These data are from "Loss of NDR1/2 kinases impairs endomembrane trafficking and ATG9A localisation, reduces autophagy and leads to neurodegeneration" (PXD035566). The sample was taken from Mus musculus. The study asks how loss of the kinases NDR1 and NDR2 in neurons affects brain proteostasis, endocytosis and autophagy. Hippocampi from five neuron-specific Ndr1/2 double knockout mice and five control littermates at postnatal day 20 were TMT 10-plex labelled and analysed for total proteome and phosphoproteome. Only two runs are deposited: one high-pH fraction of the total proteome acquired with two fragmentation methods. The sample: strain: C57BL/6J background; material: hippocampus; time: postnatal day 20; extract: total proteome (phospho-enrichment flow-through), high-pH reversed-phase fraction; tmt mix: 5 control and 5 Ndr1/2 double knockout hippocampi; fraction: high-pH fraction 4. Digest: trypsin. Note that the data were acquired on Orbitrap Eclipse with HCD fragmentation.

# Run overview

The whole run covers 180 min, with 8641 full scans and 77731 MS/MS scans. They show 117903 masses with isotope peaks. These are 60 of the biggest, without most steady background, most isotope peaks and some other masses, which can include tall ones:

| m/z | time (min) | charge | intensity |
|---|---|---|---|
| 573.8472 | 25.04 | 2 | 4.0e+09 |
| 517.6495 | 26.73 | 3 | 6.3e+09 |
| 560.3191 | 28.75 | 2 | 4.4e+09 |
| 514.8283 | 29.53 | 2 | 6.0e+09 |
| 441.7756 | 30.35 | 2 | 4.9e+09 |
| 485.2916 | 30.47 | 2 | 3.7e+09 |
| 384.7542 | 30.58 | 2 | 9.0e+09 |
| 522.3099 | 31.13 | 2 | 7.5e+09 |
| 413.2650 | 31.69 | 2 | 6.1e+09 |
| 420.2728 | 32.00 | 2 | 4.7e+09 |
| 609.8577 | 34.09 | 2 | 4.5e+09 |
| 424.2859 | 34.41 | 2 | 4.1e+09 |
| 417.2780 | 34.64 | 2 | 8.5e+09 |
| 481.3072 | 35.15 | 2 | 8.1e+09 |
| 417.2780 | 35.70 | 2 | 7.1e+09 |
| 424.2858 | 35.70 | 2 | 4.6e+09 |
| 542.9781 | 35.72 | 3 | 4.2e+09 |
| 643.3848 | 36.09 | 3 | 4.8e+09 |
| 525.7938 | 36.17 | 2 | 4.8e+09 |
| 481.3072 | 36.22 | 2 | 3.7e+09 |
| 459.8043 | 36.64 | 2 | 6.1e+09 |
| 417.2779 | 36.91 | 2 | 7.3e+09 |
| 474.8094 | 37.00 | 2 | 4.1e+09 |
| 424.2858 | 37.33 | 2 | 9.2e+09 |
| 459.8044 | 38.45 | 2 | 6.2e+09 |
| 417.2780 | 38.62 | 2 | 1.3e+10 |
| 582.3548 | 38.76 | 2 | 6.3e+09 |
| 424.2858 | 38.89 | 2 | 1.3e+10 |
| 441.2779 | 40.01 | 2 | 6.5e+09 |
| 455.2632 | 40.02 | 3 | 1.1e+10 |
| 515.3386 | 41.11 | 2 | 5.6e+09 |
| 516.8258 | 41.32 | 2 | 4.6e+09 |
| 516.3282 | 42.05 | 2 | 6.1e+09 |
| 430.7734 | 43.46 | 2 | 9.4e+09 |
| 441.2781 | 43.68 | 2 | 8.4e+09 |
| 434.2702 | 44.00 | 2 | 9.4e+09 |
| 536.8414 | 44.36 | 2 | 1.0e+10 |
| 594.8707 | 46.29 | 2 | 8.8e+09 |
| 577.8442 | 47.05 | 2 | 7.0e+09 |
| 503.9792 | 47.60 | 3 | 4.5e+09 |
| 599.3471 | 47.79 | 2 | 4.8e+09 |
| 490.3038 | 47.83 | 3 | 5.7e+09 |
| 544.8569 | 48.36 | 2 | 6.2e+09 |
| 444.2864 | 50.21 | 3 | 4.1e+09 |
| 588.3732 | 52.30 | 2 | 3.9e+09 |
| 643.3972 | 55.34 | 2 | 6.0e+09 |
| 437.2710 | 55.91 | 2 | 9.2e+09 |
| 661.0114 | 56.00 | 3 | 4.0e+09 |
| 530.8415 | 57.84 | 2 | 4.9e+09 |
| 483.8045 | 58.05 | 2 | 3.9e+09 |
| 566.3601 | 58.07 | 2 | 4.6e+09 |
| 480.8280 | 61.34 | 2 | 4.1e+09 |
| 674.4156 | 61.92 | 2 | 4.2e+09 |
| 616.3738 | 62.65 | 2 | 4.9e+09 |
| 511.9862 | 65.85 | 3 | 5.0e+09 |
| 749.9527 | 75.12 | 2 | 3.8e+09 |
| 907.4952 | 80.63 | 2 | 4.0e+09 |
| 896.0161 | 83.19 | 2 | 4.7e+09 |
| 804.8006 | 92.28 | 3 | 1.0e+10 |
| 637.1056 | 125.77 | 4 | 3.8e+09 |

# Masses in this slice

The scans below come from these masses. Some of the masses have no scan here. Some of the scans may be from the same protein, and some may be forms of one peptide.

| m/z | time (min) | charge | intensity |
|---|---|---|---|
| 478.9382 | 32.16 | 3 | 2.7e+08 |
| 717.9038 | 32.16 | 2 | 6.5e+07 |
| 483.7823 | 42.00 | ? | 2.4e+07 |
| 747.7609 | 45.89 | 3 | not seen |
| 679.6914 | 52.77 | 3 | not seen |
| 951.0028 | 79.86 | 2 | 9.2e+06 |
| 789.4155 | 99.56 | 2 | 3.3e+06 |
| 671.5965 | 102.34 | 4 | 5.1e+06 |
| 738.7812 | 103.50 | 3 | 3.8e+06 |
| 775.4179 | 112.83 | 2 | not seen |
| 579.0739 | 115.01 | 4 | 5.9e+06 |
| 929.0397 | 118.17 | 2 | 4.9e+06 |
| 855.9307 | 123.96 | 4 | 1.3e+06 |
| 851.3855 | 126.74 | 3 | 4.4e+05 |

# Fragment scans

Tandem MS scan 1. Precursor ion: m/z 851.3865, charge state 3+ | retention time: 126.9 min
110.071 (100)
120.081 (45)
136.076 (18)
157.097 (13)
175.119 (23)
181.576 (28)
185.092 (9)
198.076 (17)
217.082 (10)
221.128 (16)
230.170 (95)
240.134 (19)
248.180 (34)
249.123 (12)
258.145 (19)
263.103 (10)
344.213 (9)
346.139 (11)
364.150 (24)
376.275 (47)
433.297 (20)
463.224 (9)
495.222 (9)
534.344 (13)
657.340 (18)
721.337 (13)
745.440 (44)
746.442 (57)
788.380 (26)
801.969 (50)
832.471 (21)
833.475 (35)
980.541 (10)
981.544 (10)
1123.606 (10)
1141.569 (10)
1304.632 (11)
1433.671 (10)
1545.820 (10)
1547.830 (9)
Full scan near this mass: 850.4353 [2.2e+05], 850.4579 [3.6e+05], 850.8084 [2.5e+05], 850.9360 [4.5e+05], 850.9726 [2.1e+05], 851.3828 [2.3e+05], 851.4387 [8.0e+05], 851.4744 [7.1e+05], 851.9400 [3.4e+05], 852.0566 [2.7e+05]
ID: [TMT6plex]-NM[Oxidation]ETMHMEYFEEAVNYLR
Confidence in the match: tentative, 60%
Runners-up: another sequence or form, tentative, 40%
Protein: Acyl-coenzyme A thioesterase 1 (Acot1, O55137), if the peptide is right
Assigned peaks:
110.071 imm. H
120.081 imm. F
136.076 imm. Y
175.119 y(1)
230.170 whole tag
344.213 b(1)
495.222 b(6)++
657.340 b(4)-CH4SO
721.337 b(4)
788.380 b(5)-CH4SO

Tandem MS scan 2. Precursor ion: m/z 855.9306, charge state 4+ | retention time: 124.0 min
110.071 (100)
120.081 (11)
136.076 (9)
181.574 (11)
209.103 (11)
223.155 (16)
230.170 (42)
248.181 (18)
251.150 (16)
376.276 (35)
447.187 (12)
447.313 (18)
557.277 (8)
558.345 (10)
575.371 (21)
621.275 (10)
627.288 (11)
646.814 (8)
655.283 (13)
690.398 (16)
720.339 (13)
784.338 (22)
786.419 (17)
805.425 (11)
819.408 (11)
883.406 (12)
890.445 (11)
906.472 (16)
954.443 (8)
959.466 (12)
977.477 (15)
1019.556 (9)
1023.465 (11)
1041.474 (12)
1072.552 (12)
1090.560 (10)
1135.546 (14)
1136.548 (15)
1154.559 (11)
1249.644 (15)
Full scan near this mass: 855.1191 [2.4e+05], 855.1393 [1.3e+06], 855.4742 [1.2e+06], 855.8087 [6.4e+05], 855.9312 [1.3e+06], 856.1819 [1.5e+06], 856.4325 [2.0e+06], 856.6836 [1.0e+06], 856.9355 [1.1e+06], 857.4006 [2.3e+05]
ID: [TMT6plex]-M[Oxidation]DEYVASLHLPSFDAHLTELTDDQAK[TMT6plex]
Confidence in the match: firm, 99%
Protein: S-adenosylhomocysteine hydrolase-like protein 1 (Ahcyl1, Q80SW1)
Assigned peaks:
110.071 imm. H
120.081 imm. F
136.076 imm. Y
209.103 internal AH
223.155 internal LH-CO
230.170 whole tag
251.150 internal LH
376.276 y(1)
447.187 internal PSFD
447.313 y(2)
557.277 b(3)-CH4SO
558.345 y(3)-NH3
575.371 y(3)
621.275 b(3)
655.283 internal PSFDAH
690.398 y(4)
720.339 b(4)-CH4SO
784.338 b(4)
805.425 y(5)
819.408 b(5)-CH4SO
883.406 b(5)
890.445 b(6)-CH4SO
906.472 y(6)
954.443 b(6)
977.477 b(7)-CH4SO
1019.556 y(7)
1023.465 b(7)-H2O
1041.474 b(7)
1090.560 b(8)-CH4SO
1136.548 b(8)-H2O
1154.559 b(8)
1249.644 y(9)

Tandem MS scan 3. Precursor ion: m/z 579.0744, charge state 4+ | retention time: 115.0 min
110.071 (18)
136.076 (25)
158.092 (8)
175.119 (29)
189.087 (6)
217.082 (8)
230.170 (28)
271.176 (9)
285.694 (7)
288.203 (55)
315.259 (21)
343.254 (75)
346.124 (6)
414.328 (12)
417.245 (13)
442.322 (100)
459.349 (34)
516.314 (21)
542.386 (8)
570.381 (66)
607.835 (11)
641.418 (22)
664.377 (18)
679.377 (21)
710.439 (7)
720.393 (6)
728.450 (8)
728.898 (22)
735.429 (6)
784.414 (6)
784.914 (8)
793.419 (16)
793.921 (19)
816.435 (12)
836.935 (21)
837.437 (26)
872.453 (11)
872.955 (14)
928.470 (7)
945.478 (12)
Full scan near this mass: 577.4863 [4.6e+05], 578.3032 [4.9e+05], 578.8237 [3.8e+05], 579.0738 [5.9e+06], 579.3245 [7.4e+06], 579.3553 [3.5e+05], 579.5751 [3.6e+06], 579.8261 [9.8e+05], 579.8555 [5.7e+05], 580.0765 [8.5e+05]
ID: [TMT6plex]-LVQASEELLREHYVELR
Confidence in the match: firm, 99%
Protein: Nucleoside diphosphate kinase 3 (Nme3, Q9WV85)
Assigned peaks:
110.071 imm. H
136.076 imm. Y
158.092 y(1)-NH3
175.119 y(1)
189.087 internal SE-CO
217.082 internal SE
230.170 whole tag
271.176 y(2)-NH3
288.203 y(2)
315.259 a(1)
343.254 b(1)
346.124 internal SEE
414.328 a(2)
417.245 y(3)
442.322 b(2)
516.314 y(4)
542.386 a(3)
570.381 b(3)
607.835 y(9)++
641.418 b(4)
664.377 y(10)++
679.377 y(5)
710.439 b(5)-H2O
728.450 b(5)
728.898 y(11)++
784.414 y(12)-H2O++
784.914 y(12)-H2O++ isotope
793.419 y(12)++
793.921 y(12)++ isotope
816.435 y(6)
836.935 y(13)++
837.437 y(13)++ isotope
872.453 y(14)++
872.955 y(14)++ isotope
945.478 y(7)

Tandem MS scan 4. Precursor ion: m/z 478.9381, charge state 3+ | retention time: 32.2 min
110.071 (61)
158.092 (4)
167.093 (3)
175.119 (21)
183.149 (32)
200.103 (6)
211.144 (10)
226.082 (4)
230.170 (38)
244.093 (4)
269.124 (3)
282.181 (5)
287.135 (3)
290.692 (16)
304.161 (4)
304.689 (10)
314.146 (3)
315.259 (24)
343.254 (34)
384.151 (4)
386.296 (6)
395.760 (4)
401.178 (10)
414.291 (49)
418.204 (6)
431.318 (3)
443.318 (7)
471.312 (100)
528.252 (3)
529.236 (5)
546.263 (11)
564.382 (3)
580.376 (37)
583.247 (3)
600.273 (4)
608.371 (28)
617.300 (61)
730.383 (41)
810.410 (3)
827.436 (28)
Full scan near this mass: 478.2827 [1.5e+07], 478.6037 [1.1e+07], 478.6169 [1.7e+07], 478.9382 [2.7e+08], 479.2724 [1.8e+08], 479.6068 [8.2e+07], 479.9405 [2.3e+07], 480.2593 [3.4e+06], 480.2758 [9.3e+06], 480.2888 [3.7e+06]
ID: [TMT6plex]-IAGHPLAQNER
Confidence in the match: firm, 99%
Protein: Sorting nexin-12 (Snx12, O70493)
Assigned peaks:
110.071 imm. H
158.092 y(1)-NH3
175.119 y(1)
183.149 internal PL-CO
200.103 internal AQ
211.144 internal PL
226.082 internal NE-H2O
230.170 whole tag
244.093 internal NE
282.181 internal PLA
287.135 y(2)-NH3
304.161 y(2)
304.689 b(4)++
314.146 internal AQN
315.259 a(1)
343.254 b(1)
386.296 a(2)
401.178 y(3)-NH3
414.291 b(2)
418.204 y(3)
443.318 a(3)
471.312 b(3)
528.252 y(4)-H2O
529.236 y(4)-NH3
546.263 y(4)
580.376 a(4)
600.273 y(5)-NH3
608.371 b(4)
617.300 y(5)
730.383 y(6)
810.410 y(7)-NH3
827.436 y(7)

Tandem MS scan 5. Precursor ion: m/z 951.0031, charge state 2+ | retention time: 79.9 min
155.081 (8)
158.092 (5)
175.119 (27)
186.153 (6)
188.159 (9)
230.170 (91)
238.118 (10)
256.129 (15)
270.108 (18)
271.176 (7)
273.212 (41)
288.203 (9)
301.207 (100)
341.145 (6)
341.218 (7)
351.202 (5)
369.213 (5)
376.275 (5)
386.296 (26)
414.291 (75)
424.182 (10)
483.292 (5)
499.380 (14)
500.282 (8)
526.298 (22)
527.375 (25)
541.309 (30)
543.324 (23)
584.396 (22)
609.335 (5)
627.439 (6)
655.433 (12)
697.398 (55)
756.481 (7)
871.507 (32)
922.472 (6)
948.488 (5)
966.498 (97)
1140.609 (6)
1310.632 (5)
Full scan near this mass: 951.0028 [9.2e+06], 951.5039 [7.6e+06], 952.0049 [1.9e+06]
ID: [TMT6plex]-ALIGATDPGDAM[Oxidation]PGTIR
Confidence in the match: firm, 99%
Protein: Nucleoside diphosphate kinase 3 (Nme3, Q9WV85)
Assigned peaks:
155.081 internal PG
158.092 y(1)-NH3
175.119 y(1)
230.170 whole tag
238.118 internal PGT-H2O
256.129 internal PGT
270.108 internal DPG
271.176 y(2)-NH3
273.212 a(1)
288.203 y(2)
301.207 b(1)
341.145 internal PGDA
369.213 internal PGTI
386.296 a(2)
414.291 b(2)
499.380 a(3)
526.298 y(5)-NH3
527.375 b(3)
543.324 y(5)
584.396 b(4)
627.439 a(5)
655.433 b(5)
697.398 y(7)-CH4SO
756.481 b(6)
871.507 b(7)
966.498 y(10)-CH4SO
1140.609 b(10)
1310.632 y(14)-CH4SO

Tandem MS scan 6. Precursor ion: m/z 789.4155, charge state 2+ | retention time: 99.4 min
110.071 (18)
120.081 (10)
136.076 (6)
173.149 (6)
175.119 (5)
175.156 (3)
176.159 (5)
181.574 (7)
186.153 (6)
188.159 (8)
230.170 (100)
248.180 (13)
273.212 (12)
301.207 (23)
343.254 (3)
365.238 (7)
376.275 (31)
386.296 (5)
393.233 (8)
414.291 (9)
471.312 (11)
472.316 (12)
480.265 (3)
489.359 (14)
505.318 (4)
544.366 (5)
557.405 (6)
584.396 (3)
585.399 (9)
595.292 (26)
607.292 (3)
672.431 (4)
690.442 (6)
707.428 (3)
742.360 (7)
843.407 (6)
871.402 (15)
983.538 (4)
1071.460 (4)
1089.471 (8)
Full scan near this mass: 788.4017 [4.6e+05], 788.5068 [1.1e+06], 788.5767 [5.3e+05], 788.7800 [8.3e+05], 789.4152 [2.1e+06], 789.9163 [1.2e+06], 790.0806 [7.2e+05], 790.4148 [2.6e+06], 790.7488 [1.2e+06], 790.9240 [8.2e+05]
ID: [TMT6plex]-YSDFEW[Dioxidation]LK[TMT6plex]
Confidence in the match: good, 90%
Protein: Sorting nexin-12 (Snx12, O70493)
Assigned peaks:
120.081 imm. F
136.076 imm. Y
230.170 whole tag
365.238 a(1)
376.275 y(1)
393.233 b(1)
480.265 b(2)
489.359 y(2)
595.292 b(3)
707.428 y(3)
742.360 b(4)
843.407 a(5)
871.402 b(5)
983.538 y(5)
1071.460 b(6)-H2O
1089.471 b(6)

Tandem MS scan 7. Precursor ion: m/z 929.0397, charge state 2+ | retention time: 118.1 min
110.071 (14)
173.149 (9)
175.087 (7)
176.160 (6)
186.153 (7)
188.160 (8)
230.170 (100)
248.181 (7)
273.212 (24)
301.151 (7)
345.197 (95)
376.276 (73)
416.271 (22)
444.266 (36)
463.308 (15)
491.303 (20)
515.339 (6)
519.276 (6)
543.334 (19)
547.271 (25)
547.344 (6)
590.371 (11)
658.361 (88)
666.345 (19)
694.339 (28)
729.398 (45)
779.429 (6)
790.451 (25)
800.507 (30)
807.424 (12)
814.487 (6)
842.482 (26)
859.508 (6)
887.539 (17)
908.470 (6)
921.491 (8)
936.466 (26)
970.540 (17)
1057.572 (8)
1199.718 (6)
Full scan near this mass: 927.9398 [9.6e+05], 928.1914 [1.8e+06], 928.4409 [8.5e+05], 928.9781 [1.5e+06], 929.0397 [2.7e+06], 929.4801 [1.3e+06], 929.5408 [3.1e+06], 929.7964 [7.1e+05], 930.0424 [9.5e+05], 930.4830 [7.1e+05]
ID: [TMT6plex]-DVVDALQSPLVDK[TMT6plex]
Confidence in the match: firm, 99%
Protein: Acyl-coenzyme A thioesterase 1 (Acot1, O55137)
Assigned peaks:
230.170 whole tag
345.197 b(1)
376.276 y(1)
416.271 a(2)
444.266 b(2)
491.303 y(2)
515.339 a(3)
543.334 b(3)
590.371 y(3)
658.361 b(4)
729.398 b(5)
800.507 y(5)
814.487 a(6)
842.482 b(6)
887.539 y(6)
970.540 b(7)
1057.572 b(8)
1199.718 y(9)

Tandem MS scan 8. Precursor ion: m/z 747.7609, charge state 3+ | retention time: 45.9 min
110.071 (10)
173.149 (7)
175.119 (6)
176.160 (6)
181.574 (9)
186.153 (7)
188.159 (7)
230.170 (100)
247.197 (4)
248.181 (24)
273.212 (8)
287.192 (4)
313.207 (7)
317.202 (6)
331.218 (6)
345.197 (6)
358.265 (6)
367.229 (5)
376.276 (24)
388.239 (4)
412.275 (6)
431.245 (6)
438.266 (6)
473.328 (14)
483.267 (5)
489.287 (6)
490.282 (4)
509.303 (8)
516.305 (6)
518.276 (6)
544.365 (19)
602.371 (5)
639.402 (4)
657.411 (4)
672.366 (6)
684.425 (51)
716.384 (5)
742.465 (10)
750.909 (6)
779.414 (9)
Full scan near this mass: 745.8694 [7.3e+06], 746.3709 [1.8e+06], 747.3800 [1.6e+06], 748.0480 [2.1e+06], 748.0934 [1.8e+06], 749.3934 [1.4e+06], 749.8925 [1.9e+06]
ID: [TMT6plex]-SNSPVSEK[TMT6plex]PDPTPAK[TMT6plex]
Confidence in the match: good, 90%
Protein: Protein kinase C binding protein 1 (Zmynd8, Q80Y82)
Assigned peaks:
230.170 whole tag
317.202 b(1)
358.265 y(1)-H2O
376.276 y(1)
431.245 b(2)
490.282 a(3)
518.276 b(3)
544.365 y(3)
742.465 y(5)

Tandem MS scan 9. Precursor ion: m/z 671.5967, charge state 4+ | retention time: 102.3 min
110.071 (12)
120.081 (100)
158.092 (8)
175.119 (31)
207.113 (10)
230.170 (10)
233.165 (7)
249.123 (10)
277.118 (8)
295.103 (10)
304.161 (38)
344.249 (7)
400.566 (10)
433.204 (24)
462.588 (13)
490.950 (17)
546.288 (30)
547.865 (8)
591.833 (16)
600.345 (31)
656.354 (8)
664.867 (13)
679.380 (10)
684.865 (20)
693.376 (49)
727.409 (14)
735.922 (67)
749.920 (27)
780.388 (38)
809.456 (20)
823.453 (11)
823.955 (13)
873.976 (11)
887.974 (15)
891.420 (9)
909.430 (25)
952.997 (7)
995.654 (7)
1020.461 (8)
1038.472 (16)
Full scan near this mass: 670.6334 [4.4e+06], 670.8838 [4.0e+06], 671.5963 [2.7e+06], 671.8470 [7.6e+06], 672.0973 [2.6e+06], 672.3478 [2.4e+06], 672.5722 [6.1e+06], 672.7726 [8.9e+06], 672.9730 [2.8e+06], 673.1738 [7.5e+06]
ID: [TMT6plex]-RQLPFRGDEGIFEESFIEER
Confidence in the match: firm, 99%
Protein: a variant or close relative of Sorting nexin-12 (Snx12, O70493)
Assigned peaks:
120.081 imm. F
158.092 y(1)-NH3
175.119 y(1)
230.170 whole tag
249.123 internal FE-CO
277.118 internal FE
304.161 y(2)
400.566 b(8)+++
433.204 y(3)
462.588 b(10)+++
546.288 y(4)
591.833 b(8)-NH3++
600.345 b(8)++
656.354 b(9)-NH3++
664.867 b(9)++
684.865 b(10)-NH3++
693.376 b(10)++
749.920 b(11)++
780.388 y(6)
823.453 b(12)++
823.955 b(12)++ isotope
887.974 b(13)++
891.420 y(7)-H2O
909.430 y(7)
1020.461 y(8)-H2O
1038.472 y(8)

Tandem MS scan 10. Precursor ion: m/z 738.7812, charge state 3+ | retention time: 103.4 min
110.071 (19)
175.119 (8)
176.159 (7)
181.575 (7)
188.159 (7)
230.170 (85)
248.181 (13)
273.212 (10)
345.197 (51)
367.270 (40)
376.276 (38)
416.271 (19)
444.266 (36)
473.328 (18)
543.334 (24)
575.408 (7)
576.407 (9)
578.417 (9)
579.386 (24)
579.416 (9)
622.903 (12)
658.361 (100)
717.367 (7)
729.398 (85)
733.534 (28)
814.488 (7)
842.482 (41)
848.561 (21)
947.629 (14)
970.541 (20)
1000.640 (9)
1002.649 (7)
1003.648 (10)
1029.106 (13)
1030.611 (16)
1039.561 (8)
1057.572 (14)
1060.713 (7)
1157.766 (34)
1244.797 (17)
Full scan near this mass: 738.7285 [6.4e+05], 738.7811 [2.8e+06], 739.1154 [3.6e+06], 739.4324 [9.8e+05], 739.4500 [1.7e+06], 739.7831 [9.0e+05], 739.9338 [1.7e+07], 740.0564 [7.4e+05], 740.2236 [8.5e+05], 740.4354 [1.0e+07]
Compared with scan 7, the neutral mass is about 357.26 Da heavier. The peaks in common include that scan's b(2), b(3), b(4), b(5), b(6), b(7), b(8) and y(1). Moved by the same mass: that scan's y(2) to 848.561 (y(3) here), y(3) to 947.629 (y(4) here), y(5) to 1157.766 (y(6) here), y(6) to 1244.797 (y(7) here).
ID: [TMT6plex]-DVVDALQSPLVDK[TMT6plex]K[TMT6plex]
Confidence in the match: firm, 99%
Protein: Acyl-coenzyme A thioesterase 1 (Acot1, O55137)
Assigned peaks:
230.170 whole tag
345.197 b(1)
367.270 y(2)++
376.276 y(1)
416.271 a(2)
444.266 b(2)
543.334 b(3)
579.386 y(6)++
622.903 y(7)++
658.361 b(4)
729.398 b(5)
733.534 y(2)
814.488 a(6)
842.482 b(6)
848.561 y(3)
947.629 y(4)
970.541 b(7)
1039.561 b(8)-H2O
1057.572 b(8)
1060.713 y(5)
1157.766 y(6)
1244.797 y(7)

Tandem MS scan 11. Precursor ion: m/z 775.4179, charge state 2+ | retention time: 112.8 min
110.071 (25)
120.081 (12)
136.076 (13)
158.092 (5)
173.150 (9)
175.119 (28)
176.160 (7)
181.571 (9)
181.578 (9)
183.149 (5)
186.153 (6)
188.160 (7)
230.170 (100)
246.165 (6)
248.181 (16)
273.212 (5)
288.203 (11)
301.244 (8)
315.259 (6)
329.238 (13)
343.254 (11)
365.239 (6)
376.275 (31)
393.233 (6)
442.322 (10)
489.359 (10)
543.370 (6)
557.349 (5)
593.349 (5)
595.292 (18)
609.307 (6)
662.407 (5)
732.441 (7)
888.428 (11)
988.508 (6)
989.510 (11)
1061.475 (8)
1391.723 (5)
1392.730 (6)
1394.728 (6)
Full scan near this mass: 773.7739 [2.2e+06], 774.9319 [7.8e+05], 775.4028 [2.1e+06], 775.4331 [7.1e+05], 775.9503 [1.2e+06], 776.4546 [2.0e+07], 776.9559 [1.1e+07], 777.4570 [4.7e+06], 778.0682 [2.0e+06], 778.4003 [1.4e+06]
Compared with scan 6, this peptide measures about 28.00 Da lighter. The peaks in common include that scan's b(1), b(3), y(1) and y(2). Moved by the same mass: scan 6's b(6) to 1061.475.
ID: [TMT6plex]-YSDFEW[Trp->Kynurenin]LK[TMT6plex]
Confidence in the match: good, 90%
Protein: Sorting nexin-12 (Snx12, O70493)
Assigned peaks:
120.081 imm. F
136.076 imm. Y
230.170 whole tag
365.239 a(1)
376.275 y(1)
393.233 b(1)
489.359 y(2)
595.292 b(3)
662.407 y(3)-NH3
1061.475 b(6)

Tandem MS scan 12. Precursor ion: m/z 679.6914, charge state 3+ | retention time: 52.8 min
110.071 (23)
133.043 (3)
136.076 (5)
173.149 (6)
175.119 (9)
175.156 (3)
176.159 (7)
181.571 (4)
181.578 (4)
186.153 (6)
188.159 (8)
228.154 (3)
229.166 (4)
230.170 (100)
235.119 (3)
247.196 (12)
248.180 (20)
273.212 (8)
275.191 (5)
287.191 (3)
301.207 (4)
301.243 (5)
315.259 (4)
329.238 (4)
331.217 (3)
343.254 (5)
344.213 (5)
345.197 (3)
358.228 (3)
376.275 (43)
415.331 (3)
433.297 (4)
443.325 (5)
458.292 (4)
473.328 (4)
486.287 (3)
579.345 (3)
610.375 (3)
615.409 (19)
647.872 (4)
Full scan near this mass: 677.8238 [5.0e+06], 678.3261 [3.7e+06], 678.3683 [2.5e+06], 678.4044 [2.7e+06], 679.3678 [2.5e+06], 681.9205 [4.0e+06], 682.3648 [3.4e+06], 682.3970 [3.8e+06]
ID: [TMT6plex]-AGQSEAGC[Carbamidomethyl]C[Carbamidomethyl]LLERK[TMT6plex]
Confidence in the match: good, 90%
Protein: Kelch-like protein 26 (Klhl26, Q8BGY4)
Assigned peaks:
133.043 imm. C(cam)
230.170 whole tag
273.212 a(1)
301.207 b(1)
358.228 b(2)
376.275 y(1)
458.292 a(3)
486.287 b(3)

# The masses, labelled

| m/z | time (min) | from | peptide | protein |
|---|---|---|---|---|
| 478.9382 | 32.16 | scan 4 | [TMT6plex]-IAGHPLAQNER | Snx12 |
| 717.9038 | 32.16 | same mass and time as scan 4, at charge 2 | [TMT6plex]-IAGHPLAQNER | Snx12 |
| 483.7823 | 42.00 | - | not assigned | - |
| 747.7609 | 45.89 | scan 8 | [TMT6plex]-SNSPVSEK[TMT6plex]PDPTPAK[TMT6plex] | Zmynd8 |
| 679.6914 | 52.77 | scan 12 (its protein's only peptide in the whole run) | [TMT6plex]-AGQSEAGC[Carbamidomethyl]C[Carbamidomethyl]LLERK[TMT6plex] | Klhl26 (rests on one peptide) |
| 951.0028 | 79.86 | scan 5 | [TMT6plex]-ALIGATDPGDAM[Oxidation]PGTIR | Nme3 |
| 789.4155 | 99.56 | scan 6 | [TMT6plex]-YSDFEW[Dioxidation]LK[TMT6plex] | Snx12 |
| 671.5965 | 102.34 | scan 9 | [TMT6plex]-RQLPFRGDEGIFEESFIEER | a variant or close relative of Snx12 |
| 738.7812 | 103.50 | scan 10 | [TMT6plex]-DVVDALQSPLVDK[TMT6plex]K[TMT6plex] | Acot1 |
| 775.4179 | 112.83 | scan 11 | [TMT6plex]-YSDFEW[Trp->Kynurenin]LK[TMT6plex] | Snx12 |
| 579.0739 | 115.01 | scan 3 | [TMT6plex]-LVQASEELLREHYVELR | Nme3 |
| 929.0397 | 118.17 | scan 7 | [TMT6plex]-DVVDALQSPLVDK[TMT6plex] | Acot1 |
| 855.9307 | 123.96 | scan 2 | [TMT6plex]-M[Oxidation]DEYVASLHLPSFDAHLTELTDDQAK[TMT6plex] | Ahcyl1 |
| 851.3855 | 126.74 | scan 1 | [TMT6plex]-NM[Oxidation]ETMHMEYFEEAVNYLR (uncertain) | Acot1, if the peptide is right |

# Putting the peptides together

- Scans 3 and 5: 2 peptides of Nucleoside diphosphate kinase 3 (Nme3, Q9WV85). These scans cover residues 57-73 and 106-122 of its 169 residues.
- Scans 4, 6, 9 and 11: 3 peptides of Sorting nexin-12 (Snx12, O70493) or of its close relatives.
- Scans 7 and 10: 2 peptides of Acyl-coenzyme A thioesterase 1 (Acot1, O55137). These scans cover residues 291-304 of its 419 residues. Scan 1 may belong here too.